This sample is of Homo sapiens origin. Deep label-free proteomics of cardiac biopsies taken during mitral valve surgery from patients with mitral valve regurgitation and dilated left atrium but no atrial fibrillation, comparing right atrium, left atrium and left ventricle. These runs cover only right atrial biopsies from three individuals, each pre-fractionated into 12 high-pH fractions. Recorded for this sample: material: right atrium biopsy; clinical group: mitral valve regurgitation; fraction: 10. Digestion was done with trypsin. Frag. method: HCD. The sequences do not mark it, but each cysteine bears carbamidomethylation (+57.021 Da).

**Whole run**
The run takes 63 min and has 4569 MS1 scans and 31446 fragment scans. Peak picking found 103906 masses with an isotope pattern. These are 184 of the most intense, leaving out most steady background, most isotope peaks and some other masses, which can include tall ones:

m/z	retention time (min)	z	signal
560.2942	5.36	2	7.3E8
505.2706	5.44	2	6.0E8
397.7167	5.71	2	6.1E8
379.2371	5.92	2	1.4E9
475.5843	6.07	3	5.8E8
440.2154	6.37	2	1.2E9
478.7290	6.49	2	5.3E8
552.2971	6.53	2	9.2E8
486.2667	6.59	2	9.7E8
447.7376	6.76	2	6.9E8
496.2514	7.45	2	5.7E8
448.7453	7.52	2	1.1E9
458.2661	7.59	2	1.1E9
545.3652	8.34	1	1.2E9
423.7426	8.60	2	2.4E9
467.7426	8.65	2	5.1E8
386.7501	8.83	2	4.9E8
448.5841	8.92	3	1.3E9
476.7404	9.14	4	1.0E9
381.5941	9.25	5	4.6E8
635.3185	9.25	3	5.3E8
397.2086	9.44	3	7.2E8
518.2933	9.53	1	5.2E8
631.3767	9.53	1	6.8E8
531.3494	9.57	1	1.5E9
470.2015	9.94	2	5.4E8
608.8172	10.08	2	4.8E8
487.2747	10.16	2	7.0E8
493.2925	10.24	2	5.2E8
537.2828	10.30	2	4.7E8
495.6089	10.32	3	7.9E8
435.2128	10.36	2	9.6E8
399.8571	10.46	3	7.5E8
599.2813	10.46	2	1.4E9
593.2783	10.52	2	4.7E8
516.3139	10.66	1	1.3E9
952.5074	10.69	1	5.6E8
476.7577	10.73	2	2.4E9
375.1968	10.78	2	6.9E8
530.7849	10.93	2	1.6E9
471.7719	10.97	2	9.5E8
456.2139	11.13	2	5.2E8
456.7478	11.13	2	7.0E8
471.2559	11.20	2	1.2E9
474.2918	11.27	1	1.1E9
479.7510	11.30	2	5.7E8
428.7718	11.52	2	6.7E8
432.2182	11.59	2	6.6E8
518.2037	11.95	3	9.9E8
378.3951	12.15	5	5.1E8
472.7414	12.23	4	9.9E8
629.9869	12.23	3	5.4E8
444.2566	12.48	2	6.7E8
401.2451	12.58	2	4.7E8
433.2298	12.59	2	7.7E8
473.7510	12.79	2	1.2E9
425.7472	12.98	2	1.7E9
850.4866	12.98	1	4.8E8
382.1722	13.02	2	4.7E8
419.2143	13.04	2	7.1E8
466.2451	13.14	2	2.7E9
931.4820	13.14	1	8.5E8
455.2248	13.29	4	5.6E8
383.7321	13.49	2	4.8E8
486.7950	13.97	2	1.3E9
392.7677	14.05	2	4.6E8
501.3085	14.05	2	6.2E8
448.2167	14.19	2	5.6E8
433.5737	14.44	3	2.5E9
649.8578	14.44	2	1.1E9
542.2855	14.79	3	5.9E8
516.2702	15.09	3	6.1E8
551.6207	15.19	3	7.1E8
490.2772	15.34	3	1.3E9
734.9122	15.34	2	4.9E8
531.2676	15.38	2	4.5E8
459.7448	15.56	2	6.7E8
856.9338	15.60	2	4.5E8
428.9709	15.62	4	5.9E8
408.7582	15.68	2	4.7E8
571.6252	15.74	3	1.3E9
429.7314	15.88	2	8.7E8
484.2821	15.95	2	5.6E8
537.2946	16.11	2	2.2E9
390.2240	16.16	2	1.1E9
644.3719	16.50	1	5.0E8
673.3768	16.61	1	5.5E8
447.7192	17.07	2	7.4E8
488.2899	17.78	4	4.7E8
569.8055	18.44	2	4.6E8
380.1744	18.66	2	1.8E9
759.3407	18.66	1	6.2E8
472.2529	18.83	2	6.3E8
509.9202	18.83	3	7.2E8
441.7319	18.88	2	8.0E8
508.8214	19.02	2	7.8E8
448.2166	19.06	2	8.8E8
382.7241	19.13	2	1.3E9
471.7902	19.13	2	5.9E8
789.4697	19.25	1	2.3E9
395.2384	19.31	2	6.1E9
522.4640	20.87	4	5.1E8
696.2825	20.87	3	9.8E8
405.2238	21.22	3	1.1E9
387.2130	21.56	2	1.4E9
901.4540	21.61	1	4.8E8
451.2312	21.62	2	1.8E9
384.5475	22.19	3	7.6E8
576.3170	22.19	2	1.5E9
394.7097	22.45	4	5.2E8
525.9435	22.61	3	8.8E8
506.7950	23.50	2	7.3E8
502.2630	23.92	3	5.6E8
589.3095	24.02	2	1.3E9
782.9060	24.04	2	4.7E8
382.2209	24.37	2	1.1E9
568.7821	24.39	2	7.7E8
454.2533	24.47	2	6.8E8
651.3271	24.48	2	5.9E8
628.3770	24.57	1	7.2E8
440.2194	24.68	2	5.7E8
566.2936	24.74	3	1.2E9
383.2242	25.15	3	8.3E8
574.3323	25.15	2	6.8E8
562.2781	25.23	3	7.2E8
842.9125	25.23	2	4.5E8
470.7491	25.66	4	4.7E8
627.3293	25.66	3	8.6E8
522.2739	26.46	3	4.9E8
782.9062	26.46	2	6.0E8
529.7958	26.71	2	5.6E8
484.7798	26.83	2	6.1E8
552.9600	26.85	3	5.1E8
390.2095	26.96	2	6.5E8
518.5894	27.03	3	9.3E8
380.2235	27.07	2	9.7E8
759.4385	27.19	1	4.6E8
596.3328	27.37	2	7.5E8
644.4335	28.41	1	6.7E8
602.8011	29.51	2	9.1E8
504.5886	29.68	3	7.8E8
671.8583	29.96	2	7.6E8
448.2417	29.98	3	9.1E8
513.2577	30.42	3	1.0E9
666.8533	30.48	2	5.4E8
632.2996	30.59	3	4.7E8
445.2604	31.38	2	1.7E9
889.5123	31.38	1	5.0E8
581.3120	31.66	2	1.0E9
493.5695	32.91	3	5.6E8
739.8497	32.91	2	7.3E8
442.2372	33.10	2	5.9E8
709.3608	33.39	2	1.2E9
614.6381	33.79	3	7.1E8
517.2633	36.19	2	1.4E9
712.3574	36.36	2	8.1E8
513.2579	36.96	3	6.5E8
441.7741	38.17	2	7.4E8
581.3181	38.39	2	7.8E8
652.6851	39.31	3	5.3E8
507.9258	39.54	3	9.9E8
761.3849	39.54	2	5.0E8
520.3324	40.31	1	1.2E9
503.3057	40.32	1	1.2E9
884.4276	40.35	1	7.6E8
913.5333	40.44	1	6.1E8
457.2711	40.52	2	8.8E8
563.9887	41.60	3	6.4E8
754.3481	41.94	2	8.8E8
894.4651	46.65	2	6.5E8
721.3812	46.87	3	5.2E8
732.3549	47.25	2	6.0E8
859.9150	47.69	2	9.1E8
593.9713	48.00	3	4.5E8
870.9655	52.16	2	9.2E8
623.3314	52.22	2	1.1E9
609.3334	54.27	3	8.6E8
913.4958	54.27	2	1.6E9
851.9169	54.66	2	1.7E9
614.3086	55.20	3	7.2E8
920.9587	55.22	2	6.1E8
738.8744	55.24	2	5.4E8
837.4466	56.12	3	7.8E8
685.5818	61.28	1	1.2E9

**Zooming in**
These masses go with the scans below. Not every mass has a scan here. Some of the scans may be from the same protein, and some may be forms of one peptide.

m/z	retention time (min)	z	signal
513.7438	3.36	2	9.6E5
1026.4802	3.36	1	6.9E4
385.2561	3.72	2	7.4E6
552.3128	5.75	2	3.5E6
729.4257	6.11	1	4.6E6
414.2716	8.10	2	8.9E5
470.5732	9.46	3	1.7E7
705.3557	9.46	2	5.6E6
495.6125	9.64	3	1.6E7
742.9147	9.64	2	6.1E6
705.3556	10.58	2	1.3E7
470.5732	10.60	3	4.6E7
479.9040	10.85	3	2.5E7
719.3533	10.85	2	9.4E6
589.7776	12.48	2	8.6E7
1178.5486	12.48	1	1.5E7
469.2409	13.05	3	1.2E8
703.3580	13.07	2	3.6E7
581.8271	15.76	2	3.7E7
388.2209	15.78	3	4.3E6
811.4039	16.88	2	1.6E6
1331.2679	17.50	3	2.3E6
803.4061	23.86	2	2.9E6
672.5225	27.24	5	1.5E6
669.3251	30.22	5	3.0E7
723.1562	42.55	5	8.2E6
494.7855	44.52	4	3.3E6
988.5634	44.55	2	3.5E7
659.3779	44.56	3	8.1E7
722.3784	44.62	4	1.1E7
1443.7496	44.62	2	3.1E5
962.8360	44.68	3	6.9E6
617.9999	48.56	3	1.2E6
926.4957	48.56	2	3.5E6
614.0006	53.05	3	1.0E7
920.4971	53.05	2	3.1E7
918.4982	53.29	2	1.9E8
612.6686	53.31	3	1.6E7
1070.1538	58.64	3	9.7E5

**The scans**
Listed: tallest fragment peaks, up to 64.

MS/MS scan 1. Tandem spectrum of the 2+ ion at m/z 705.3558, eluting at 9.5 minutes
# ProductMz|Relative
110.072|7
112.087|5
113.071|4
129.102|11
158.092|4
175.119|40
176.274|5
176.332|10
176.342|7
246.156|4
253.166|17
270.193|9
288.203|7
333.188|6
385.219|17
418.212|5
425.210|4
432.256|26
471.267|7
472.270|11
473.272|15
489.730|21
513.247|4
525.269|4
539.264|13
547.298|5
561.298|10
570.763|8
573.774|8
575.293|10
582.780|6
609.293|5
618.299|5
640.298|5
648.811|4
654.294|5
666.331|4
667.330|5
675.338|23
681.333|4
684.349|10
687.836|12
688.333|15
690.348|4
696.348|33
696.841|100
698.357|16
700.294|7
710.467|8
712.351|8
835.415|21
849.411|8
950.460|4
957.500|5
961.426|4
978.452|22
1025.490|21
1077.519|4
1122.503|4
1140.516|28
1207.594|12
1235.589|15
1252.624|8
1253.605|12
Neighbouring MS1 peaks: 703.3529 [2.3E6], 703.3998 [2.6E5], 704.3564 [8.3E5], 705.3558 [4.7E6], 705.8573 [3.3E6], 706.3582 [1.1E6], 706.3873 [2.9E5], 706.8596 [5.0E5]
Proposed sequence: LRDW(kyn)HHEVSAR, 90%
Source protein: Isoform 2 of PDZ and LIM domain protein 5 (PDLIM5, Q96HC4-2) (or a close relative)
Labelled peaks: 110.072: immonium H, 112.087: immonium R-NH3, 158.092: y1-NH3, 175.119: y1, 246.156: y2, 253.166: b2-NH3, 270.193: b2, 333.188: y3, 385.219: b3, 418.212: y7++, 425.210: b6++, 432.256: y4, 489.730: b7++, 513.247: y8++, 539.264: b8++, 547.298: a4, 561.298: y5, 570.763: y9++, 573.774: b9-H2O++, 575.293: b4, 582.780: b9++, 609.293: b10-H2O++, 618.299: b10++, 640.298: y10-NH3++, 648.811: y10++, 681.333: y6-NH3, 696.348: parent-H2O++, 696.841: parent-NH3++, 698.357: y6, 712.351: b5, 835.415: y7, 849.411: b6, 950.460: a7, 961.426: b7-NH3, 978.452: b7, 1025.490: y8, 1077.519: b8, 1122.503: y9-H2O, 1140.516: y9, 1207.594: a10, 1235.589: b10

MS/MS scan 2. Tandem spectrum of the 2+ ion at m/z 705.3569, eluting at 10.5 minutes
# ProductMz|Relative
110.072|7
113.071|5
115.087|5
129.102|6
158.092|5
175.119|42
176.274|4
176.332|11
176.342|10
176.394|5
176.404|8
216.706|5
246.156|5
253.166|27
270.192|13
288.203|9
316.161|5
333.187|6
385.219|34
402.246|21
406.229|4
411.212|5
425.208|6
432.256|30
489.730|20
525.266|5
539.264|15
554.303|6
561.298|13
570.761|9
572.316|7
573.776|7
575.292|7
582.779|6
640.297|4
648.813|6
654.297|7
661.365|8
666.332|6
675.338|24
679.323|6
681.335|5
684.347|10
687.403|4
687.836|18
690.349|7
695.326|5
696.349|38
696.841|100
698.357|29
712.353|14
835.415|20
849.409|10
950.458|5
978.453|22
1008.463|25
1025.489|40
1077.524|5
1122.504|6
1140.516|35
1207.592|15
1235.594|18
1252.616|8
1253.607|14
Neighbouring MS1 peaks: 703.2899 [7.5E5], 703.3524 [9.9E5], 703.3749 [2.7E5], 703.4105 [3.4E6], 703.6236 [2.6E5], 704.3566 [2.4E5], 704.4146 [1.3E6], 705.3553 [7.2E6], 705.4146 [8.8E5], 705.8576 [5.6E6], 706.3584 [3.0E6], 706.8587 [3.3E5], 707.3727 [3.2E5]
The same precursor as scan 1. Recurring here: scan 1's y4, y5, y6, y7, y8, y9, y9++ and y10++.
Proposed sequence: LRDW(kyn)HHEVSAR, 90%
Source protein: Isoform 2 of PDZ and LIM domain protein 5 (PDLIM5, Q96HC4-2) (or a close relative)
Labelled peaks: 110.072: immonium H, 158.092: y1-NH3, 175.119: y1, 246.156: y2, 253.166: b2-NH3, 270.192: b2, 316.161: y3-NH3, 333.187: y3, 385.219: b3, 425.208: b6++, 432.256: y4, 489.730: b7++, 539.264: b8++, 561.298: y5, 570.761: y9++, 573.776: b9-H2O++, 575.292: b4, 582.779: b9++, 640.297: y10-NH3++, 648.813: y10++, 681.335: y6-NH3, 695.326: b5-NH3, 696.349: parent-H2O++, 696.841: parent-NH3++, 698.357: y6, 712.353: b5, 835.415: y7, 849.409: b6, 950.458: a7, 978.453: b7, 1008.463: y8-NH3, 1025.489: y8, 1077.524: b8, 1122.504: y9-H2O, 1140.516: y9, 1207.592: a10, 1235.594: b10

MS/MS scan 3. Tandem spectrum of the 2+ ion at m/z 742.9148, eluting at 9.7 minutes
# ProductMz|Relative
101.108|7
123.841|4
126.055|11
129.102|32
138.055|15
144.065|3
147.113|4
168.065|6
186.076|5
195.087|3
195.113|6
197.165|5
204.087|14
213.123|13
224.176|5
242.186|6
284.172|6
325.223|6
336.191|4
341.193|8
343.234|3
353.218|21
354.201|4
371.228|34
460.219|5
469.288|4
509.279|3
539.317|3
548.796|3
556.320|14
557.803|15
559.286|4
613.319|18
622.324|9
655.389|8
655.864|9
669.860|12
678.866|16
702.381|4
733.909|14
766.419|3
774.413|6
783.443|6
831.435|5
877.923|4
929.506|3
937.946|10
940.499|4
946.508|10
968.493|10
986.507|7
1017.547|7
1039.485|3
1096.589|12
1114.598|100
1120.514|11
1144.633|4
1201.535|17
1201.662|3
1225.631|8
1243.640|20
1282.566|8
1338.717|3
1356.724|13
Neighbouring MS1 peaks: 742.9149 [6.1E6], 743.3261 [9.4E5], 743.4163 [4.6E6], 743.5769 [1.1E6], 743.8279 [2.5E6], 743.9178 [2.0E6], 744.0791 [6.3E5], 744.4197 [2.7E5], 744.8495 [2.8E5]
Proposed sequence: KLEPAYQVSKGHK, 99%
Source protein: Myosin-binding protein C, cardiac-type (MYBPC3, Q14896)
Labelled peaks: 101.108: a1, 129.102: y1-H2O, 147.113: y1, 195.087: int GH, 224.176: b2-H2O, 242.186: b2, 284.172: y2, 341.193: y3, 343.234: a3, 353.218: b3-H2O, 354.201: b3-NH3, 371.228: b3, 460.219: int PAYQ, 469.288: y4, 509.279: y9++, 539.317: b5, 548.796: y10-H2O++, 556.320: y5, 557.803: y10++, 559.286: int PAYQV, 613.319: y11-H2O++, 622.324: y11++, 655.389: y6, 669.860: b12++, 678.866: y12++, 702.381: b6, 733.909: parent-H2O++, 766.419: y7-NH3, 783.443: y7, 929.506: b8, 946.508: y8, 1017.547: y9, 1096.589: y10-H2O, 1114.598: y10, 1144.633: b10, 1201.662: b11, 1225.631: y11-H2O, 1243.640: y11, 1338.717: b12, 1356.724: y12

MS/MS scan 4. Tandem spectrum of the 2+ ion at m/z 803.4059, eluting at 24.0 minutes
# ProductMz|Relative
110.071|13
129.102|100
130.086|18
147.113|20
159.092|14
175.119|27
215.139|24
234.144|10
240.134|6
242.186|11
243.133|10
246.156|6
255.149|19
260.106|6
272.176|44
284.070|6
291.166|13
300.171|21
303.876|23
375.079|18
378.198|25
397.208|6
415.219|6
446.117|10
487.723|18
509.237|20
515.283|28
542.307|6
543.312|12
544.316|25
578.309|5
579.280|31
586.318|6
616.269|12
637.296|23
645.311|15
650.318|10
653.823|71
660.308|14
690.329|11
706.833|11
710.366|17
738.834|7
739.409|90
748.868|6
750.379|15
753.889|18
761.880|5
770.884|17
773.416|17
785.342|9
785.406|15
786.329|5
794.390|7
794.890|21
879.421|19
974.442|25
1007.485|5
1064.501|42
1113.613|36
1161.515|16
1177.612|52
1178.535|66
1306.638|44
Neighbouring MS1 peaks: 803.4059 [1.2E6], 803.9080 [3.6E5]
Proposed sequence: WLKNGQEIQMSGSK, 99%
Source protein: Myosin-binding protein C, cardiac-type (MYBPC3, Q14896)
Labelled peaks: 129.102: y1-H2O, 130.086: y1-NH3, 147.113: y1, 159.092: immonium W, 215.139: int EI-CO, 234.144: y2, 242.186: int LK, 243.133: int EI, 260.106: int QM, 272.176: a2, 291.166: y3, 300.171: b2, 378.198: y4, 509.237: y5, 542.307: b4, 637.296: y6, 645.311: y12-NH3++, 653.823: y12++, 710.366: y13++, 750.379: y7, 794.890: parent-NH3++, 879.421: y8, 1007.485: y9, 1064.501: y10, 1161.515: y11-NH3, 1178.535: y11, 1306.638: y12

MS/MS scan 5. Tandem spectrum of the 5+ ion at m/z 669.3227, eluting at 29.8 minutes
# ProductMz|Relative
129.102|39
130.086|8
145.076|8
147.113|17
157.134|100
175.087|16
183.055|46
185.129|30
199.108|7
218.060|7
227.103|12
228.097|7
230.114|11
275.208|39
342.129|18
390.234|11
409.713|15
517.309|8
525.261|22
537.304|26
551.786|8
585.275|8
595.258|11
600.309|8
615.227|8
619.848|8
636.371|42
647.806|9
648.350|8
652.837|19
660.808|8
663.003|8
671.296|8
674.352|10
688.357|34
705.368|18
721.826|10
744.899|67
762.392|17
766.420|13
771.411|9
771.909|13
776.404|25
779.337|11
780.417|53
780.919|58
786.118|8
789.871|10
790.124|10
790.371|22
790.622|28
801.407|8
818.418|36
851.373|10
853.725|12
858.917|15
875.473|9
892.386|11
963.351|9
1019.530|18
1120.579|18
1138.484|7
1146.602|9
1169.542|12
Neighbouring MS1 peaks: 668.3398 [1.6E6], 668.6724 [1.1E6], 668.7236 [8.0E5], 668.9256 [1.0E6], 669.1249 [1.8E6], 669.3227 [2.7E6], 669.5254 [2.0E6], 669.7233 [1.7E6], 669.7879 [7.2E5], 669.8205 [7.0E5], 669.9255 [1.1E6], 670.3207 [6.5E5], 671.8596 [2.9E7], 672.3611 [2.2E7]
Proposed sequence: AITQGNKAPARPAPDAPEDTGDSDEW(ox)VFDKK, 35%; alternatively anything else, 65%
Source protein: Myosin-binding protein C, cardiac-type (MYBPC3, Q14896), if the peptide is right
Labelled peaks: 129.102: y1-H2O, 130.086: y1-NH3, 147.113: y1, 157.134: a2, 185.129: b2, 199.108: int PE-CO, 227.103: int PE, 230.114: int TQ, 275.208: y2, 342.129: int PED, 390.234: y3, 537.304: y4, 585.275: y9++, 595.258: y15+++, 615.227: int PEDTGD, 636.371: y5, 671.296: y11++, 721.826: y12++, 744.899: b15++, 766.420: b8-H2O, 771.411: b16-H2O++, 771.909: b16-NH3++, 779.337: y13++, 780.417: b16++, 780.919: b16++ M+1, 853.725: y23+++, 892.386: y15++, 1169.542: y9

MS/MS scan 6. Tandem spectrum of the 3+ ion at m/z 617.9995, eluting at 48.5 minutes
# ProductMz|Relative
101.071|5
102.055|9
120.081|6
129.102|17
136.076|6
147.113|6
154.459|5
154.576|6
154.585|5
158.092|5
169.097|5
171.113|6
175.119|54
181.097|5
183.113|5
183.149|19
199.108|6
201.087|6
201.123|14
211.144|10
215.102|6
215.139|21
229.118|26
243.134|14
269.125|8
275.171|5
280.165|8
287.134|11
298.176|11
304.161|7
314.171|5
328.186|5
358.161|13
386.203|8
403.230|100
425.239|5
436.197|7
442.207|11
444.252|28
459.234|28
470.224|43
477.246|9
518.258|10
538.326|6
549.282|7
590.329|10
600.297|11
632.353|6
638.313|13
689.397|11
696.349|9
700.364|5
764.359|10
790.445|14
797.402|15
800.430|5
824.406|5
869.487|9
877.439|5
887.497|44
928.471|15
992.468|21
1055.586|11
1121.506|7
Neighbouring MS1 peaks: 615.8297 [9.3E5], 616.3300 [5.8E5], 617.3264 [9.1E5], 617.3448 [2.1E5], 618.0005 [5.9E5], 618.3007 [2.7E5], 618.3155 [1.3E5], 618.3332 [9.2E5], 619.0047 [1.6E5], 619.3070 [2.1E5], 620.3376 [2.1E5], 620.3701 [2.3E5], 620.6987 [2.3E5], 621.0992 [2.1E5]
Proposed sequence: LDVPISGDPAPTVIW(ox)QK, 90%
Source protein: Myosin-binding protein C, cardiac-type (MYBPC3, Q14896)
Labelled peaks: 101.071: immonium Q, 129.102: y1-H2O, 147.113: y1, 201.123: a2, 229.118: b2, 275.171: y2, 280.165: int PIS-H2O, 298.176: int PIS, 328.186: b3, 425.239: b4, 444.252: y7++, 459.234: y3-H2O, 470.224: int PISGD, 477.246: y3, 538.326: b5, 590.329: y4, 689.397: y5, 790.445: y6, 797.402: b8, 869.487: y7-H2O, 887.497: y7, 1055.586: y9

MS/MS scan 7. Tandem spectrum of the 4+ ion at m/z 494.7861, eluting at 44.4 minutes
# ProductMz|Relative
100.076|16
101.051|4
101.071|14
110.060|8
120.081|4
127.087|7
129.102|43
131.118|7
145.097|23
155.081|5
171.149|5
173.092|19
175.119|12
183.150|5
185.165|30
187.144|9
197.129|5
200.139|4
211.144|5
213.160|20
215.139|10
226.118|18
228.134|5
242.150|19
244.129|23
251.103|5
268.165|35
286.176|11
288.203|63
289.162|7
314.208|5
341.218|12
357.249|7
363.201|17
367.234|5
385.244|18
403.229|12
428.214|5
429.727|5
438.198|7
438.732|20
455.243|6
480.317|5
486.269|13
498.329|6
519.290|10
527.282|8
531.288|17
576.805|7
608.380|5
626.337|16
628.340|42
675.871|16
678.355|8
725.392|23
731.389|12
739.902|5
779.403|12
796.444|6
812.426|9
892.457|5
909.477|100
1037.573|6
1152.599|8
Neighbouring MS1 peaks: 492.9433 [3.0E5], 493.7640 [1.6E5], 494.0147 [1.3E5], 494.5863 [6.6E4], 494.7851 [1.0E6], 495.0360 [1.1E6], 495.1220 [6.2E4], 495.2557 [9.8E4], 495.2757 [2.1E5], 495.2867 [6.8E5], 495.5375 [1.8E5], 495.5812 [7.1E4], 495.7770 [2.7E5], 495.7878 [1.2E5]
Proposed sequence: ATLVLQVVDKPSPPQDLR, 99%
Source protein: Myosin-binding protein C, cardiac-type (MYBPC3, Q14896)
Labelled peaks: 101.071: immonium Q, 145.097: a2, 155.081: b2-H2O, 173.092: b2, 175.119: y1, 185.165: int LV-CO, 187.144: int TL-CO, 197.129: int TL-H2O, 200.139: int QV-CO, 213.160: int LV, 215.139: int TL, 226.118: int PQ, 228.134: int QV, 242.150: int LQ, 244.129: int DK, 268.165: b3-H2O, 286.176: b3, 288.203: y2, 314.208: int TLV, 341.218: int VLQ, 357.249: a4, 363.201: y6++, 367.234: b4-H2O, 385.244: b4, 403.229: y3, 428.214: int DKPS, 438.198: int PPQD, 455.243: y8++, 480.317: b5-H2O, 498.329: b5, 519.290: y9++, 531.288: y4, 576.805: y10++, 608.380: b6-H2O, 626.337: y11++, 628.340: y5, 675.871: y12++, 725.392: y6, 731.389: y13-NH3++, 739.902: y13++, 796.444: y14++, 812.426: y7, 892.457: y8-NH3, 909.477: y8, 1037.573: y9, 1152.599: y10

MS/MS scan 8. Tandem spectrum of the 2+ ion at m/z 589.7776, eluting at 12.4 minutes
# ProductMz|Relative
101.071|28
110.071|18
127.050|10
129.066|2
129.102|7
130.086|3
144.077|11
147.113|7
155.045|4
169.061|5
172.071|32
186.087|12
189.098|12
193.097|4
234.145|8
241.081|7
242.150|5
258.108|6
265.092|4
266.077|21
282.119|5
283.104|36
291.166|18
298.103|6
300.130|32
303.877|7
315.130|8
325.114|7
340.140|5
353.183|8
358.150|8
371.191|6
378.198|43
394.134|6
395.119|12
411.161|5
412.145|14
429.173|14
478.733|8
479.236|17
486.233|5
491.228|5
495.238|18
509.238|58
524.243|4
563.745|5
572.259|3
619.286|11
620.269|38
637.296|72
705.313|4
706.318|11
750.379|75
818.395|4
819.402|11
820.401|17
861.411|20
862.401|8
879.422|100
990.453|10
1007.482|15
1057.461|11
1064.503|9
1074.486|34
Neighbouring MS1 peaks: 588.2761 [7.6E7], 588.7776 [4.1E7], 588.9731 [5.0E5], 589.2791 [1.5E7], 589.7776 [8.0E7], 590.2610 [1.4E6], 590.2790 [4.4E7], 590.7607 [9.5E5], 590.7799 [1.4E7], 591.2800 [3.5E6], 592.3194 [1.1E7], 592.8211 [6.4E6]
Relative to scan 4, this peptide measures about 427.26 Da lighter. Recurring here: that scan's y3, y4, y5, y6, y7, y8, y9 and y10.
Proposed sequence: NGQEIQMSGSK, 99%
Source protein: Myosin-binding protein C, cardiac-type (MYBPC3, Q14896)
Labelled peaks: 101.071: immonium Q, 129.102: y1-H2O, 130.086: y1-NH3, 144.077: a2, 147.113: y1, 155.045: b2-NH3, 172.071: b2, 186.087: int GQ, 234.145: y2, 242.150: int IQ, 258.108: int QE, 282.119: b3-H2O, 283.104: b3-NH3, 291.166: y3, 300.130: b3, 315.130: int GQE, 353.183: int QEI-H2O, 371.191: int QEI, 378.198: y4, 411.161: b4-H2O, 412.145: b4-NH3, 429.173: b4, 491.228: y5-H2O, 495.238: y9-H2O++, 509.238: y5, 524.243: b5-H2O, 619.286: y6-H2O, 620.269: y6-NH3, 637.296: y6, 750.379: y7, 861.411: y8-H2O, 862.401: y8-NH3, 879.422: y8, 990.453: y9-NH3, 1007.482: y9, 1064.503: y10

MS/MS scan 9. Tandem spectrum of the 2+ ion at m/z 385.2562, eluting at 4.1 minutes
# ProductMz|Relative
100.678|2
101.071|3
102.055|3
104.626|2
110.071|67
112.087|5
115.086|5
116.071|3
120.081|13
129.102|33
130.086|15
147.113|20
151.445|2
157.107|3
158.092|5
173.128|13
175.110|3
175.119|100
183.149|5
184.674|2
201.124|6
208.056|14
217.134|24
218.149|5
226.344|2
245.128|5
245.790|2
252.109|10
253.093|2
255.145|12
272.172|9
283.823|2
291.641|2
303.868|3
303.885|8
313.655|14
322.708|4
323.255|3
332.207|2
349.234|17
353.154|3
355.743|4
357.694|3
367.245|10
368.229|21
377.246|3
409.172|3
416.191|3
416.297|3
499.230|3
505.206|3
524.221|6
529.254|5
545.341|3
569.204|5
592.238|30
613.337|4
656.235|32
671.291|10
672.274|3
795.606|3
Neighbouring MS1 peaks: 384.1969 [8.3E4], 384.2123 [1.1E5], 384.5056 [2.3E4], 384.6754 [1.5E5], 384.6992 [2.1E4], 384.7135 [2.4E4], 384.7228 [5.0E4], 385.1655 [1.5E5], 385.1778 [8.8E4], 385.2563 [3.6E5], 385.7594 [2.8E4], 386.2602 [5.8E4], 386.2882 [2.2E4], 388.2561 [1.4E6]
Proposed sequence: not identified

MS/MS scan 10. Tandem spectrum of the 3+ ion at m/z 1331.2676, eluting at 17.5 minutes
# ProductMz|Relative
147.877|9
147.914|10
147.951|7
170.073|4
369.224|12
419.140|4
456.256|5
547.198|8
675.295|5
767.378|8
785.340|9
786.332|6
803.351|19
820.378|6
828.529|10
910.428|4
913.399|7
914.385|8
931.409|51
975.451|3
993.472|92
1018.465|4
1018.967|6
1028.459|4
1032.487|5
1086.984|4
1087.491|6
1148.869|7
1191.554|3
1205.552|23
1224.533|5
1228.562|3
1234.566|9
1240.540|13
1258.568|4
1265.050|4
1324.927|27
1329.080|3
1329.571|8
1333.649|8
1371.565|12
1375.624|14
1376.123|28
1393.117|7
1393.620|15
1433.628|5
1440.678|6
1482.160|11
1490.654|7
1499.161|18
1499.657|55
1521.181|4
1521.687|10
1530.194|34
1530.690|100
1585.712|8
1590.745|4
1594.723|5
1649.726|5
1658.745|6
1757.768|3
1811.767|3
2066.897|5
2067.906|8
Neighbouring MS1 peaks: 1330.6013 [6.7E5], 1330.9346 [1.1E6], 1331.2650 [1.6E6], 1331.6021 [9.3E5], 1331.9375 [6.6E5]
Proposed sequence: SSDEQKQQPPN(deam)SFSQQHSETQGAEKPDPESSHSPPR isolated at M+2, 90%
Source protein: Ubiquinone biosynthesis protein COQ9, mitochondrial (COQ9, O75208)
Labelled peaks: 369.224: y3, 419.140: b4, 456.256: y4, 547.198: b5, 675.295: b6, 767.378: y7, 785.340: b7-H2O, 786.332: b7-NH3, 803.351: b7, 910.428: y17++, 913.399: b8-H2O, 914.385: b8-NH3, 931.409: b8, 975.451: y9-H2O, 993.472: y9, 1018.465: y19++, 1018.967: y19++ M+1, 1028.459: b9, 1086.984: y20++, 1087.491: y20++ M+1, 1205.552: y11, 1240.540: b11, 1258.568: y23++, 1324.927: parent-NH3+++, 1329.080: b24++, 1329.571: b24++ M+1, 1333.649: y12, 1375.624: y25++, 1376.123: y25++ M+1, 1393.117: b25++, 1393.620: b25++ M+1, 1490.654: b27-NH3++, 1499.161: b27++, 1499.657: b27++ M+1, 1521.181: y28-H2O++, 1521.687: y28-NH3++, 1530.194: y28++, 1530.690: y28++ M+1, 1585.712: y29-NH3++, 1590.745: y15, 1649.726: y30-NH3++

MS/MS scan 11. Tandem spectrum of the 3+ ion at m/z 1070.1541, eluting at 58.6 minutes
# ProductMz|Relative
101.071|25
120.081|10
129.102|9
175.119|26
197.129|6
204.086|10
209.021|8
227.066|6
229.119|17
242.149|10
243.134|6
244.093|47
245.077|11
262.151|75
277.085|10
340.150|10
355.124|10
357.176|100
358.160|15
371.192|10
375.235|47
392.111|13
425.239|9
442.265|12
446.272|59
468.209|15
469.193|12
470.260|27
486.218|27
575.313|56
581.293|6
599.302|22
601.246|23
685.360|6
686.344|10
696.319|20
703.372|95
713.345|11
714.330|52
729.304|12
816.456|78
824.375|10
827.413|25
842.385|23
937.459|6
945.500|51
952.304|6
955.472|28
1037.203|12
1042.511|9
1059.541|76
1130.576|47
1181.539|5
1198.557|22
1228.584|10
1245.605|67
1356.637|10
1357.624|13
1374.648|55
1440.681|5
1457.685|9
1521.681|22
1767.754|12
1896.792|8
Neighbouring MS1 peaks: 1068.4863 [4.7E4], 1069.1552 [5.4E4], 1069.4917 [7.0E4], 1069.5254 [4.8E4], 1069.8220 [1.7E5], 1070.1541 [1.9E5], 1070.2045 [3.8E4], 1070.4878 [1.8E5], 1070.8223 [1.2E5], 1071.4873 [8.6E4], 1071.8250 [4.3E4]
Proposed sequence: IDQIEDLQDQLEDMM(ox)EDANEIQEALSR isolated at M+1, 95%; alternatively IDQIEDLQDQLEDM(ox)MEDANEIQEALSR isolated at M+1, 5%
The fragments leave the site open.
Source protein: Charged multivesicular body protein 5 (CHMP5, Q9NZZ3)
Labelled peaks for the first candidate: 101.071: immonium Q, 175.119: y1, 227.066: int ED-H2O, 229.119: b2, 242.149: int QI, 243.134: int IE, 244.093: int DQ, 245.077: int ED, 262.151: y2, 277.085: int M(ox)E, 340.150: b3-NH3, 357.176: b3, 358.160: int IED, 371.192: int QIE, 375.235: y3, 392.111: int M(ox)ED, 442.265: a4, 446.272: y4, 470.260: b4, 486.218: int DQIE, 575.313: y5, 581.293: b5-H2O, 599.302: b5, 685.360: y6-H2O, 686.344: y6-NH3, 696.319: b6-H2O, 703.372: y6, 714.330: b6, 816.456: y7, 827.413: b7, 937.459: b8-H2O, 945.500: y8, 955.472: b8, 1042.511: y9-NH3, 1059.541: y9, 1130.576: y10, 1181.539: b10-NH3, 1198.557: b10, 1228.584: y11-NH3, 1245.605: y11, 1356.637: y12-H2O, 1357.624: y12-NH3, 1374.648: y12, 1440.681: b12, 1457.685: y13-CH4SO, 1521.681: y13, 1767.754: y15, 1896.792: y16

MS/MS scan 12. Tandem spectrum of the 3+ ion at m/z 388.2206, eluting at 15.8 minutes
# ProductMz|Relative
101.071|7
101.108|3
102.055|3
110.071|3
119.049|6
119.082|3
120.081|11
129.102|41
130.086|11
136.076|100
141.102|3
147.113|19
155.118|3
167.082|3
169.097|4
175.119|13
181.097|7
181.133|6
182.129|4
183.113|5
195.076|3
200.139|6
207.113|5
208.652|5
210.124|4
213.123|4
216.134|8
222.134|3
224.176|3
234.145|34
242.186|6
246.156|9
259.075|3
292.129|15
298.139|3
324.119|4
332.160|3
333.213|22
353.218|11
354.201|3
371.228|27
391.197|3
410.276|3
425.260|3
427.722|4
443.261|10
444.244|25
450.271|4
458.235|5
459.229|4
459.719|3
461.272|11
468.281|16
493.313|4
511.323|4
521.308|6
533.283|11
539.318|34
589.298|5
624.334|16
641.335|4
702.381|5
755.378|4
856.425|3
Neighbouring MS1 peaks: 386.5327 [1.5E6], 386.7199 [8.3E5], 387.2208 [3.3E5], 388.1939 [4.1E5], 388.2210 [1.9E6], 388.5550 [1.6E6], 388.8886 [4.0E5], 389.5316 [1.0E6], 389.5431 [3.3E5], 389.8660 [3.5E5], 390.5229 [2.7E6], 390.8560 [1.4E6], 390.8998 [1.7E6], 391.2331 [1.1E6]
Compared with scan 3, this peptide measures about 322.18 Da lighter. Shared peaks include scan 3's b2, b3, b5, b6 and y1. Shifted by that mass: scan 3's y5 to 234.145 (y2 here), y6 to 333.213 (y3 here), y7 to 461.272 (y4 here), y8 to 624.334 (y5 here).
Proposed sequence: KLEPAYQVSK, 99%
Source protein: Myosin-binding protein C, cardiac-type (MYBPC3, Q14896)
Labelled peaks: 101.071: immonium Q, 101.108: a1, 102.055: immonium E, 129.102: y1-H2O, 130.086: y1-NH3, 136.076: immonium Y, 141.102: int PA-CO, 147.113: y1, 169.097: int PA, 216.134: y2-H2O, 222.134: y4-H2O++, 224.176: b2-H2O, 234.145: y2, 242.186: b2, 292.129: int YQ, 298.139: int EPA, 332.160: int PAY, 333.213: y3, 353.218: b3-H2O, 354.201: b3-NH3, 371.228: b3, 391.197: int YQV, 443.261: y4-H2O, 444.244: y4-NH3, 450.271: b4-H2O, 461.272: y4, 468.281: b4, 511.323: a5, 521.308: b5-H2O, 539.318: b5, 624.334: y5, 702.381: b6

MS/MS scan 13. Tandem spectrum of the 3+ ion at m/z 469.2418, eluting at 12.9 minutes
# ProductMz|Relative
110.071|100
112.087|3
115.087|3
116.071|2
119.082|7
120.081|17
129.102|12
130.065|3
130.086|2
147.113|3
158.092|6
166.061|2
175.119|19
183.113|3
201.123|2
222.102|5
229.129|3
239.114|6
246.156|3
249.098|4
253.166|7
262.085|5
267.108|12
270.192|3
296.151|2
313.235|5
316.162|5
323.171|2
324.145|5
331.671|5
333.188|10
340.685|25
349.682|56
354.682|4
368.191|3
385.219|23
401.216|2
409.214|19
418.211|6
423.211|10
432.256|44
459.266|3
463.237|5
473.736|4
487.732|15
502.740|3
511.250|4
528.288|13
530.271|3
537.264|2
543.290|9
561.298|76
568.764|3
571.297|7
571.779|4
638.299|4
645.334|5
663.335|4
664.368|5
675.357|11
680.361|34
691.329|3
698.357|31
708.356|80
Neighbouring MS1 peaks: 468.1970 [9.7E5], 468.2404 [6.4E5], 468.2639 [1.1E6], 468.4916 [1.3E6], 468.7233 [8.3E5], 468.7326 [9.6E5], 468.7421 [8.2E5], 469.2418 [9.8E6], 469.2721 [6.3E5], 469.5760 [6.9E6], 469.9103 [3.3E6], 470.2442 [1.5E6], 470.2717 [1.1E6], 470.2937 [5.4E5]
Compared with scan 1, this peptide measures about 3.99 Da lighter. The peaks in common include that scan's b3, y1, y2, y3, y4, y5, y6 and y7++. Shifted by that mass, divided by the ion's charge: that scan's b4 to 571.297, b5 to 708.356, b6++ to 423.211, b7++ to 487.732, b8++ to 537.264.
Proposed sequence: LRDWHHEVSAR, 99%
Source protein: Isoform 2 of PDZ and LIM domain protein 5 (PDLIM5, Q96HC4-2) (or a close relative)
Labelled peaks: 110.071: immonium H, 112.087: immonium R-NH3, 158.092: y1-NH3, 175.119: y1, 229.129: y2-NH3, 239.114: int HE-CO, 246.156: y2, 249.098: int HE-H2O, 253.166: b2-NH3, 267.108: int HE, 270.192: b2, 296.151: int WH-CO, 316.162: y3-NH3, 324.145: int WH, 333.188: y3, 349.682: y6++, 354.682: b5++, 368.191: b3-NH3, 385.219: b3, 418.211: y7++, 423.211: b6++, 432.256: y4, 463.237: parent-H2O+++, 487.732: b7++, 502.740: y8-NH3++, 511.250: y8++, 537.264: b8++, 543.290: y5-H2O, 561.298: y5, 568.764: y9++, 571.297: b4, 571.779: b9-H2O++, 638.299: y10-NH3++, 680.361: a5, 691.329: b5-NH3, 698.357: y6, 708.356: b5

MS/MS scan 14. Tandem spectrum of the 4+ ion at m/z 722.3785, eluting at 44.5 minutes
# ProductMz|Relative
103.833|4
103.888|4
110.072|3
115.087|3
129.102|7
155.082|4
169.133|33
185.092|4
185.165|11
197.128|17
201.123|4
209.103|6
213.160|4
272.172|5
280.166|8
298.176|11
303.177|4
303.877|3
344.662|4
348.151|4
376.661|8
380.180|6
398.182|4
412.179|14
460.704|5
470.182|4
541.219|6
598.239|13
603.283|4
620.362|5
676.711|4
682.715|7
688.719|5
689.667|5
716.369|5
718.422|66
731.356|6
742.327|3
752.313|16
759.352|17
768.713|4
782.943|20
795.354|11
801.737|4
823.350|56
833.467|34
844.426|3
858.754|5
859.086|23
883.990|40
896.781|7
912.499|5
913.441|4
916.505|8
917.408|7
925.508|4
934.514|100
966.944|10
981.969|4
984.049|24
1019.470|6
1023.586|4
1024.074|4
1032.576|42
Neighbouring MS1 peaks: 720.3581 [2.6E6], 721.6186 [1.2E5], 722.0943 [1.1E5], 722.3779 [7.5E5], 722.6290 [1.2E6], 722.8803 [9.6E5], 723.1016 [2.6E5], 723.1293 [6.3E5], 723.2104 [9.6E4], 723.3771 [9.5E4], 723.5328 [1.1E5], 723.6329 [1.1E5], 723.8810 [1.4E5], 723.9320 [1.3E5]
Proposed sequence: AHNM(ox)AGPGAPVTTTEPVTVQEILQRPR, 99%
Source protein: Myosin-binding protein C, cardiac-type (MYBPC3, Q14896)
Labelled peaks: 110.072: immonium H, 155.082: int GP, 169.133: int PV-CO, 197.128: int PV, 201.123: int VT, 209.103: b2, 272.172: y2, 280.166: int PVT-H2O, 298.176: int PVT, 348.151: b7++, 376.661: b8++, 412.179: b9++, 460.704: b10++, 470.182: b4, 541.219: b5, 598.239: b6, 620.362: y10++, 688.719: y18+++, 718.422: y12++, 752.313: b8, 759.352: b9-CH4SO, 782.943: y13++, 795.354: a9, 823.350: b9, 833.467: y14++, 883.990: y15++, 925.508: y16-H2O++, 934.514: y16++, 984.049: y17++, 1019.470: b11, 1032.576: y18++

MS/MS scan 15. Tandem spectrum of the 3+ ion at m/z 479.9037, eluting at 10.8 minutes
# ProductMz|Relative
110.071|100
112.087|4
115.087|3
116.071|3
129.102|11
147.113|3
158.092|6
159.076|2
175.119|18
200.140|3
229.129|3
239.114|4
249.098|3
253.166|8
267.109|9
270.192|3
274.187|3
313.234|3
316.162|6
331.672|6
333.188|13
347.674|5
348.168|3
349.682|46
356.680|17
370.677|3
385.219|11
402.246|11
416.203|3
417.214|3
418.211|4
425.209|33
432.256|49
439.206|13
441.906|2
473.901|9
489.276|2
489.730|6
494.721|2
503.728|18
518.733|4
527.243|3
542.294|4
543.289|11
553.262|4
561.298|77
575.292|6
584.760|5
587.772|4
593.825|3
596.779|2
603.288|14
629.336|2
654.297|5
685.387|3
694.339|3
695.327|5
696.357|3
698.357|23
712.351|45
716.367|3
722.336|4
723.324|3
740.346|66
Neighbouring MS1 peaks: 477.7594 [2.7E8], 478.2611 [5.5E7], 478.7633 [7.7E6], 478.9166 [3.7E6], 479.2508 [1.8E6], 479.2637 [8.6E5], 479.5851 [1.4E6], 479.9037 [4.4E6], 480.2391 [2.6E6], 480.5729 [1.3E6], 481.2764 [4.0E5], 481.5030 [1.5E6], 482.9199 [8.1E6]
Compared with scan 13, this peptide measures about 31.99 Da heavier. The peaks in common include that scan's b3, y1, y3, y4, y5, y6, y6++ and y7++. Moved by the same mass, divided by the ion's charge: scan 13's b4 to 603.288, b5 to 740.346, b5++ to 370.677, b6++ to 439.206, b7++ to 503.728.
Proposed sequence: LRDW(diox)HHEVSAR, 90%
Source protein: Isoform 2 of PDZ and LIM domain protein 5 (PDLIM5, Q96HC4-2) (or a close relative)
Labelled peaks: 110.071: immonium H, 112.087: immonium R-NH3, 158.092: y1-NH3, 159.076: int SA, 175.119: y1, 229.129: y2-NH3, 239.114: int HE-CO, 249.098: int HE-H2O, 253.166: b2-NH3, 267.109: int HE, 270.192: b2, 316.162: y3-NH3, 333.188: y3, 349.682: y6++, 370.677: b5++, 385.219: b3, 418.211: y7++, 432.256: y4, 439.206: b6++, 473.901: parent-H2O+++, 494.721: b7-H2O++, 503.728: b7++, 518.733: y8-NH3++, 527.243: y8++, 543.289: y5-H2O, 553.262: b8++, 561.298: y5, 575.292: a4, 584.760: y9++, 587.772: b9-H2O++, 596.779: b9++, 603.288: b4, 654.297: y10-NH3++, 698.357: y6, 712.351: a5, 722.336: b5-H2O, 723.324: b5-NH3, 740.346: b5

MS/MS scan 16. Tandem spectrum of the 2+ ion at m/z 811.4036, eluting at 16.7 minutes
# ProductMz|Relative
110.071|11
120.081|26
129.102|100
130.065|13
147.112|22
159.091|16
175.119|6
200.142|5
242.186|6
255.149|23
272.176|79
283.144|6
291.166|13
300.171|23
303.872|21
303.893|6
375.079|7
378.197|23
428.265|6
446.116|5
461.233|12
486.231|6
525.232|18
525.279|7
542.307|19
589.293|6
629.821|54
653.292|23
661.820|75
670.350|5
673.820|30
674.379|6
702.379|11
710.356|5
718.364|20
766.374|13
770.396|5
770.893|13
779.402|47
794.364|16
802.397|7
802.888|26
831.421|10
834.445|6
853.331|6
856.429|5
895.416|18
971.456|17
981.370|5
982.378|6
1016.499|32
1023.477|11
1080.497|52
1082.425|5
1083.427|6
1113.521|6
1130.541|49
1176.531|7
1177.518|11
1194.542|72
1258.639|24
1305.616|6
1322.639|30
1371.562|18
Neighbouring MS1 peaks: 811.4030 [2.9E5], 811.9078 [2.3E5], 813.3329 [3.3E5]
Compared with scan 4, the neutral mass is about 16.00 Da heavier. Shared peaks include scan 4's b2, b4, y1, y3 and y4. Shifted by that mass: scan 4's y5 to 525.232, y6 to 653.292, y7 to 766.374, y8 to 895.416, y9 to 1023.477.
Proposed sequence: WLKNGQEIQM(ox)SGSK, 99%
Source protein: Myosin-binding protein C, cardiac-type (MYBPC3, Q14896)
Labelled peaks: 129.102: y1-H2O, 147.112: y1, 159.091: immonium W, 242.186: int LK, 272.176: a2, 291.166: y3, 300.171: b2, 378.197: y4, 428.265: b3, 461.233: y5-CH4SO, 525.232: y5, 525.279: b4-NH3, 542.307: b4, 589.293: y6-CH4SO, 629.821: y12-CH4SO++, 653.292: y6, 661.820: y12++, 702.379: y7-CH4SO, 710.356: b6-NH3, 718.364: y13++, 766.374: y7, 779.402: parent-CH4SO++, 802.397: parent-H2O++, 802.888: parent-NH3++, 831.421: y8-CH4SO, 856.429: b7, 895.416: y8, 1016.499: y10-CH4SO, 1023.477: y9, 1080.497: y10, 1130.541: y11-CH4SO, 1176.531: y11-H2O, 1177.518: y11-NH3, 1194.542: y11, 1258.639: y12-CH4SO, 1305.616: y12-NH3, 1322.639: y12

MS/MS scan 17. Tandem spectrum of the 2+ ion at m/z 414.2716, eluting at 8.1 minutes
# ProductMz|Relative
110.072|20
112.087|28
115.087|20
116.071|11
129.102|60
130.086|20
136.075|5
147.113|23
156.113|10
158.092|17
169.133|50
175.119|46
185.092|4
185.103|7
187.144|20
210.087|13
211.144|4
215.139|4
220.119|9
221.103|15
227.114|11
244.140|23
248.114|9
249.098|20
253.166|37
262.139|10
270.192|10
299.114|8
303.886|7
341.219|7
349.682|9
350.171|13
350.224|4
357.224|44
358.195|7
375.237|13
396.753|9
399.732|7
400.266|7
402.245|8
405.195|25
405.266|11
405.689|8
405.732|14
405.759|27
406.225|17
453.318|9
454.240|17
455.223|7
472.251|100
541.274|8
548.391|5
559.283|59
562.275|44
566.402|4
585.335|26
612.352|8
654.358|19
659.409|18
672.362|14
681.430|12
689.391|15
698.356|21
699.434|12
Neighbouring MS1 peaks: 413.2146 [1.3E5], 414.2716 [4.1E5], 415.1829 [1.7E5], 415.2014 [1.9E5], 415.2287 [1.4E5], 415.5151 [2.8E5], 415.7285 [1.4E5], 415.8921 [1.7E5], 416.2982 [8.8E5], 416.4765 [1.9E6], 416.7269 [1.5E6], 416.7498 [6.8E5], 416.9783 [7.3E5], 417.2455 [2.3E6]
Proposed sequence: KKPVEVK, 40%; alternatively anything else, 60%
Labelled peaks: 129.102: y1-H2O, 130.086: y1-NH3, 147.113: y1, 341.219: b6++, 350.224: y6++, 358.195: y3-NH3, 405.266: parent-H2O++, 405.759: parent-NH3++, 453.318: b4, 681.430: b6, 699.434: y6

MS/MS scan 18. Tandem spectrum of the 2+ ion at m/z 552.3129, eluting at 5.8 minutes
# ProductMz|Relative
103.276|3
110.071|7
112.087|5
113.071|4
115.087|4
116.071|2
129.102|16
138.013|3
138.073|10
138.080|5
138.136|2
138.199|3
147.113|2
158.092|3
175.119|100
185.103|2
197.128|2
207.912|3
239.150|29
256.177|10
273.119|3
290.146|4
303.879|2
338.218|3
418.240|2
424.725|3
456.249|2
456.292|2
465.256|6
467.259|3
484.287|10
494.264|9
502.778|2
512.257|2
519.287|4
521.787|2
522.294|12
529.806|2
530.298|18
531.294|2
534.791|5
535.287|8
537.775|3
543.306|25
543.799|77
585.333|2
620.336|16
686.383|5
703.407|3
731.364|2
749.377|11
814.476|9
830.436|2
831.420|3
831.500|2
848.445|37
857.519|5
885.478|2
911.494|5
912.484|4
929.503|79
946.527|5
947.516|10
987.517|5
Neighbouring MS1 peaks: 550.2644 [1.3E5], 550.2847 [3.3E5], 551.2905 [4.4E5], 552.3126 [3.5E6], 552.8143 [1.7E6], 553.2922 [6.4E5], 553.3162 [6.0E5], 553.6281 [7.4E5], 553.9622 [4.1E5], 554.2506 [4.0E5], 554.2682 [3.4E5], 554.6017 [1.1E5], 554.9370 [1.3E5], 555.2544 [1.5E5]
Proposed sequence: VRVETTKDR, 99%
Source protein: Myosin-binding protein C, cardiac-type (MYBPC3, Q14896)
Labelled peaks: 112.087: immonium R-NH3, 158.092: y1-NH3, 175.119: y1, 239.150: b2-NH3, 256.177: b2, 273.119: y2-NH3, 290.146: y2, 338.218: b3-NH3, 418.240: y3, 424.725: y7++, 456.249: b8-H2O++, 456.292: a4, 465.256: b8++, 467.259: b4-NH3, 484.287: b4, 494.264: y8-NH3++, 502.778: y8++, 519.287: y4, 543.306: parent-H2O++, 543.799: parent-NH3++, 585.333: b5, 620.336: y5, 686.383: b6, 731.364: y6-H2O, 749.377: y6, 814.476: b7, 830.436: y7-H2O, 831.420: y7-NH3, 848.445: y7, 911.494: b8-H2O, 912.484: b8-NH3, 929.503: b8, 987.517: y8-NH3

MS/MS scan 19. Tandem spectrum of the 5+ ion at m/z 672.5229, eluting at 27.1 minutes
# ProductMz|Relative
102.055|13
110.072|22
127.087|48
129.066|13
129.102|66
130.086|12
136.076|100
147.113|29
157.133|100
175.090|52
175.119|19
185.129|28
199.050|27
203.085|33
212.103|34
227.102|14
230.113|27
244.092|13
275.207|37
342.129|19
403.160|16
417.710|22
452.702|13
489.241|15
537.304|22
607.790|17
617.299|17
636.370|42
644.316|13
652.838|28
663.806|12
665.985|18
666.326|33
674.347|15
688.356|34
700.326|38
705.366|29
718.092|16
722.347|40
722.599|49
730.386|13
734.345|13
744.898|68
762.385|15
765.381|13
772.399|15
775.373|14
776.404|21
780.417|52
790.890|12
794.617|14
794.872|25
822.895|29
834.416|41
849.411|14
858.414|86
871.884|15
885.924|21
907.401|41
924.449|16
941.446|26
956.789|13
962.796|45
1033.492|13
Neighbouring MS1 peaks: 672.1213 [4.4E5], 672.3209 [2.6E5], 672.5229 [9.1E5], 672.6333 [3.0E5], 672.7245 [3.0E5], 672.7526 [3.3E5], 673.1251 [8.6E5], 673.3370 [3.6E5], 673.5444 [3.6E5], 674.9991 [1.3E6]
Proposed sequence: AITQGNKAPARPAPDAPEDTGDSDEW(diox)VFDKK, 35%; alternatively anything else, 65%
Source protein: Myosin-binding protein C, cardiac-type (MYBPC3, Q14896), if the peptide is right
Labelled peaks: 102.055: immonium E, 129.102: y1-H2O, 130.086: y1-NH3, 147.113: y1, 157.133: a2, 185.129: b2, 275.207: y2, 342.129: int PED, 537.304: y4, 636.370: y5, 744.898: b15++, 780.417: b16++

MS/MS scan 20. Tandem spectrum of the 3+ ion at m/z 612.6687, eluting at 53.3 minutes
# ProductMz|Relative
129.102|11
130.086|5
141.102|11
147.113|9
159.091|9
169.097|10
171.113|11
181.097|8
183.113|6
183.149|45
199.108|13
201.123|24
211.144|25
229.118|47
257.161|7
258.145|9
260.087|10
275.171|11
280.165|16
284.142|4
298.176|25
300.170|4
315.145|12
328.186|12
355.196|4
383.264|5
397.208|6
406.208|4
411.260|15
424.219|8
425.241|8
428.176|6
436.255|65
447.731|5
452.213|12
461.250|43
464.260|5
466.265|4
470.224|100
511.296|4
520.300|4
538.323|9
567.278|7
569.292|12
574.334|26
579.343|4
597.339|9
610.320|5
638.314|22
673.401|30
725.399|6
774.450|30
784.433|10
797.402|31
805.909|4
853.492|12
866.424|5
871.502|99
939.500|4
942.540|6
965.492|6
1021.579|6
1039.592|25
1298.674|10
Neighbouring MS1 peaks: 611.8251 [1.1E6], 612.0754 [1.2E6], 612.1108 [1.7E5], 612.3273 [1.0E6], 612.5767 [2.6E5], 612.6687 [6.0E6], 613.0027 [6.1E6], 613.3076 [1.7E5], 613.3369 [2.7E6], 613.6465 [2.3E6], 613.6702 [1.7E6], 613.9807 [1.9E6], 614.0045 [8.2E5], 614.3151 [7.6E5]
Against scan 6, this peptide measures about 15.99 Da lighter. The peaks in common include that scan's b2, b3, b4, b5, b8, y1 and y2. Moved by the same mass: scan 6's y3 to 461.250, y4 to 574.334, y5 to 673.401, y6 to 774.450, y7 to 871.502.
Proposed sequence: LDVPISGDPAPTVIWQK, 99%
Source protein: Myosin-binding protein C, cardiac-type (MYBPC3, Q14896)
Labelled peaks: 129.102: y1-H2O, 130.086: y1-NH3, 141.102: int PA-CO, 147.113: y1, 159.091: immonium W, 169.097: int PA, 171.113: int PT-CO, 181.097: int PT-H2O, 183.149: int PI-CO, 199.108: int PT, 201.123: a2, 211.144: int PI, 229.118: b2, 257.161: y2-H2O, 258.145: y2-NH3, 260.087: int SGD, 275.171: y2, 280.165: int PIS-H2O, 298.176: int PIS, 300.170: int IW, 315.145: int WQ, 328.186: b3, 355.196: int PISG, 411.260: int PTVI, 425.241: b4, 436.255: y7++, 461.250: y3, 466.265: int PAPTV, 470.224: int PISGD, 511.296: y9-H2O++, 520.300: y9++, 538.323: b5, 567.278: int PISGDP, 574.334: y4, 597.339: int PTVIW, 673.401: y5, 725.399: int PTVIWQ, 774.450: y6, 797.402: b8, 853.492: y7-H2O, 871.502: y7, 942.540: y8, 965.492: b10, 1021.579: y9-H2O, 1039.592: y9, 1298.674: y12

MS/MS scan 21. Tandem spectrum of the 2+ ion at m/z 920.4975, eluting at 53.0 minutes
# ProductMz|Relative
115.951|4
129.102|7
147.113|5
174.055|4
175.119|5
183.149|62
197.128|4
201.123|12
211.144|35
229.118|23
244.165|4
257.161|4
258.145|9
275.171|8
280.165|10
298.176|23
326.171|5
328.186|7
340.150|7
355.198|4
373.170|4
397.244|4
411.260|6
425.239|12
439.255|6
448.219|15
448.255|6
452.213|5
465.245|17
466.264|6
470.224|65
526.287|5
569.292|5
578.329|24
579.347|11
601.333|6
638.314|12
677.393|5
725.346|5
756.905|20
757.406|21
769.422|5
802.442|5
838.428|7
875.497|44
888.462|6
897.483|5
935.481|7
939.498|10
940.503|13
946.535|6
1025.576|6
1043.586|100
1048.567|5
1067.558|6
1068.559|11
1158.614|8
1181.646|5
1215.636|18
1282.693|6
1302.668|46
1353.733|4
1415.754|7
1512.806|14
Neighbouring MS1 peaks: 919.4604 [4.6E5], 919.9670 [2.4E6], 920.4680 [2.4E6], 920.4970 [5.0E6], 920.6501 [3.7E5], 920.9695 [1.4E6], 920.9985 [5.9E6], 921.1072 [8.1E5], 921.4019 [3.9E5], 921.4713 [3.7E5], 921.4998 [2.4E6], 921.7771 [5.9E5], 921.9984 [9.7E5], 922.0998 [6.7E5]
Against scan 20, the neutral mass is about 4.00 Da heavier. Shared peaks include scan 20's b2, b3, b4, y1 and y2. Moved by the same mass: scan 20's y3 to 465.245, y4 to 578.329, y5 to 677.393, y7 to 875.497, y8 to 946.535.
Proposed sequence: LDVPISGDPAPTVIW(kyn)QK, 90%
Source protein: Myosin-binding protein C, cardiac-type (MYBPC3, Q14896)
Labelled peaks: 129.102: y1-H2O, 147.113: y1, 183.149: int PI-CO, 197.128: int VP, 201.123: a2, 211.144: int PI, 229.118: b2, 257.161: y2-H2O, 258.145: y2-NH3, 275.171: y2, 280.165: int PIS-H2O, 298.176: int PIS, 328.186: b3, 355.198: int PISG, 373.170: int ISGD, 397.244: a4, 411.260: int PTVI, 425.239: b4, 448.219: y3-NH3, 465.245: y3, 466.264: int PAPTV, 470.224: int PISGD, 578.329: y4, 579.347: int PAPTVI, 601.333: int PTVIW(kyn), 677.393: y5, 756.905: y14++, 757.406: y14++ M+1, 875.497: y7, 946.535: y8, 1025.576: y9-H2O, 1043.586: y9, 1158.614: y10, 1215.636: y11, 1302.668: y12, 1415.754: y13, 1512.806: y14

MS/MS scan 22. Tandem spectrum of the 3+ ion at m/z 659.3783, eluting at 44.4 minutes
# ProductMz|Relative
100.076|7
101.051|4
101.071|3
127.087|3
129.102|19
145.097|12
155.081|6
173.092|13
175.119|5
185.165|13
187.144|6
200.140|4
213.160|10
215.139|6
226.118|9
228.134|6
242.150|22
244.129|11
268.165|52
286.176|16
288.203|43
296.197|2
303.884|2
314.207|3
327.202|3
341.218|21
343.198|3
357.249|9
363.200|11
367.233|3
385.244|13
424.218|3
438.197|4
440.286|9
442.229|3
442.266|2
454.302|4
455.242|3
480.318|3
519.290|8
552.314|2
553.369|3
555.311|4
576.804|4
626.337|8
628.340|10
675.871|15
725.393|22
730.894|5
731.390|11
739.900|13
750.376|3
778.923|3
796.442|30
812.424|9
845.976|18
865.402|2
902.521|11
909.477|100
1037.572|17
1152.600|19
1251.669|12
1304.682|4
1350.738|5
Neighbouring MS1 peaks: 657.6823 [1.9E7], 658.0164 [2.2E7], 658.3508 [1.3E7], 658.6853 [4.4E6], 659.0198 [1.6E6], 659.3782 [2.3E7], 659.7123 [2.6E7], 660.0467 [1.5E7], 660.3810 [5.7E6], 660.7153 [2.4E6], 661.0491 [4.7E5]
The same neutral mass as scan 7, at another charge and at about the same time. The peaks in common include scan 7's y9, y9++, y10, y10++, y11++, y12++, y13++ and y14++.
Proposed sequence: ATLVLQVVDKPSPPQDLR, 99%
Source protein: Myosin-binding protein C, cardiac-type (MYBPC3, Q14896)
Labelled peaks: 101.071: immonium Q, 145.097: a2, 155.081: b2-H2O, 173.092: b2, 175.119: y1, 185.165: int LV-CO, 187.144: int TL-CO, 200.140: int QV-CO, 213.160: int LV, 215.139: int TL, 226.118: int PQ, 228.134: int QV, 242.150: int LQ, 244.129: int DK, 268.165: b3-H2O, 286.176: b3, 288.203: y2, 296.197: int TLV-H2O, 314.207: int TLV, 327.202: int QVV, 341.218: int VLQ, 343.198: int VDK, 357.249: a4, 363.200: y6++, 367.233: b4-H2O, 385.244: b4, 438.197: int PPQD, 440.286: int VLQV, 442.229: int QVVD, 442.266: int VVDK, 454.302: int LVLQ, 455.242: y8++, 480.318: b5-H2O, 519.290: y9++, 576.804: y10++, 626.337: y11++, 628.340: y5, 675.871: y12++, 725.393: y6, 730.894: y13-H2O++, 731.390: y13-NH3++, 739.900: y13++, 796.442: y14++, 812.424: y7, 845.976: y15++, 902.521: y16++, 909.477: y8, 1037.572: y9, 1152.600: y10, 1251.669: y11, 1350.738: y12

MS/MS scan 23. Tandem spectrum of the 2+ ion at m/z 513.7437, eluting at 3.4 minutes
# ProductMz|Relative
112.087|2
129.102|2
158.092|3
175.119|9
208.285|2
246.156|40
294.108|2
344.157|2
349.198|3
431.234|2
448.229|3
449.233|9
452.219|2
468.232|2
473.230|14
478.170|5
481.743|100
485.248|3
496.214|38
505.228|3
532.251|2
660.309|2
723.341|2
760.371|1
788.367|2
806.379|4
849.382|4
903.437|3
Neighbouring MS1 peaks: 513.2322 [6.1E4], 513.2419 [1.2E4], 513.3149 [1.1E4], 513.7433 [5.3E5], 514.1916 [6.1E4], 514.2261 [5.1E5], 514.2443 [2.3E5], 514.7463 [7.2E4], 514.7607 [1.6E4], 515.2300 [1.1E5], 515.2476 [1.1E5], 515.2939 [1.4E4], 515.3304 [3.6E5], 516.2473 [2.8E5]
Proposed sequence: RM(ox)YEQQR, 90%
Source protein: Charged multivesicular body protein 5 (CHMP5, Q9NZZ3)
Labelled peaks: 112.087: immonium R-NH3, 158.092: y1-NH3, 175.119: y1, 431.234: y3, 481.743: parent-CH4SO++, 505.228: parent-NH3++, 532.251: b4-CH4SO, 660.309: b5-CH4SO, 723.341: y5, 788.367: b6-CH4SO, 806.379: y6-CH4SO

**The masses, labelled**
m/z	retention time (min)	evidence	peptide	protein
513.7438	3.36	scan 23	RM(ox)YEQQR	CHMP5
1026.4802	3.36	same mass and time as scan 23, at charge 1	RM(ox)YEQQR	CHMP5
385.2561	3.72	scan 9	not assigned	-
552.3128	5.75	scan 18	VRVETTKDR	MYBPC3
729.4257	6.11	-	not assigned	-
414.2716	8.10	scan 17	KKPVEVK (only a guess)	-
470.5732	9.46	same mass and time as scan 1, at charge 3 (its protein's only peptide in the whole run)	LRDW(kyn)HHEVSAR	PDLIM5 (or a close relative) (rests on one peptide)
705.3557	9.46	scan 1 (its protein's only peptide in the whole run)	LRDW(kyn)HHEVSAR	PDLIM5 (or a close relative) (rests on one peptide)
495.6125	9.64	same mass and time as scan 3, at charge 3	KLEPAYQVSKGHK	MYBPC3
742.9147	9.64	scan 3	KLEPAYQVSKGHK	MYBPC3
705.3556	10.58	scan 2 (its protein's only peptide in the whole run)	LRDW(kyn)HHEVSAR	PDLIM5 (or a close relative) (rests on one peptide)
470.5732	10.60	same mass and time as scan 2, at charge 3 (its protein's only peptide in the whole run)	LRDW(kyn)HHEVSAR	PDLIM5 (or a close relative) (rests on one peptide)
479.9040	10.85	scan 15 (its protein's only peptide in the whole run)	LRDW(diox)HHEVSAR	PDLIM5 (or a close relative) (rests on one peptide)
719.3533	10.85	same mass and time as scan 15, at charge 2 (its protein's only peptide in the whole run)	LRDW(diox)HHEVSAR	PDLIM5 (or a close relative) (rests on one peptide)
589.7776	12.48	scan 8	NGQEIQMSGSK	MYBPC3
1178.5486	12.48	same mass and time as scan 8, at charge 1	NGQEIQMSGSK	MYBPC3
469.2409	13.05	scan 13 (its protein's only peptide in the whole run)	LRDWHHEVSAR	PDLIM5 (or a close relative) (rests on one peptide)
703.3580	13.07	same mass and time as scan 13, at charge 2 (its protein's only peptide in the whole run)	LRDWHHEVSAR	PDLIM5 (or a close relative) (rests on one peptide)
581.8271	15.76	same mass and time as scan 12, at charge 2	KLEPAYQVSK	MYBPC3
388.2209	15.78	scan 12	KLEPAYQVSK	MYBPC3
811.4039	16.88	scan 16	WLKNGQEIQM(ox)SGSK	MYBPC3
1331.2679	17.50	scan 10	SSDEQKQQPPN(deam)SFSQQHSETQGAEKPDPESSHSPPR isolated at M+2	COQ9
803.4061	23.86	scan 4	WLKNGQEIQMSGSK	MYBPC3
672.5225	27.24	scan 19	AITQGNKAPARPAPDAPEDTGDSDEW(diox)VFDKK (only a guess)	MYBPC3, if the peptide is right
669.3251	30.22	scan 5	AITQGNKAPARPAPDAPEDTGDSDEW(ox)VFDKK (only a guess)	MYBPC3, if the peptide is right
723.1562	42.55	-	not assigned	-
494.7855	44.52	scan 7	ATLVLQVVDKPSPPQDLR	MYBPC3
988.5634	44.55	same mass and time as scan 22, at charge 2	ATLVLQVVDKPSPPQDLR	MYBPC3
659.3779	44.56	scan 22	ATLVLQVVDKPSPPQDLR	MYBPC3
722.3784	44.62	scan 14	AHNM(ox)AGPGAPVTTTEPVTVQEILQRPR	MYBPC3
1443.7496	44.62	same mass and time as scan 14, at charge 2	AHNM(ox)AGPGAPVTTTEPVTVQEILQRPR	MYBPC3
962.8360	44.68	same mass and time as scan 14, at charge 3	AHNM(ox)AGPGAPVTTTEPVTVQEILQRPR	MYBPC3
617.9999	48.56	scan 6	LDVPISGDPAPTVIW(ox)QK	MYBPC3
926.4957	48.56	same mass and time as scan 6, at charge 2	LDVPISGDPAPTVIW(ox)QK	MYBPC3
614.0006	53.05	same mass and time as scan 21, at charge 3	LDVPISGDPAPTVIW(kyn)QK	MYBPC3
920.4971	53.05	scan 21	LDVPISGDPAPTVIW(kyn)QK	MYBPC3
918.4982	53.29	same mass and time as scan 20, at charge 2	LDVPISGDPAPTVIWQK	MYBPC3
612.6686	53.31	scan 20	LDVPISGDPAPTVIWQK	MYBPC3
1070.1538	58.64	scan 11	IDQIEDLQDQLEDMM(ox)EDANEIQEALSR isolated at M+1 (site uncertain)	CHMP5

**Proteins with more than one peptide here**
- Scans 3, 4, 6, 7, 8, 12, 14, 16, 18, 20, 21 and 22: 8 peptides of Myosin-binding protein C, cardiac-type (MYBPC3, Q14896). These scans cover residues 368-380, 396-409, 669-685, 725-733, 946-972 and 1056-1073 of its 1274 residues. Scans 5 and 19 may belong here too.
- Scans 11 and 23: 2 peptides of Charged multivesicular body protein 5 (CHMP5, Q9NZZ3). These scans cover residues 73-79 and 125-151 of its 219 residues.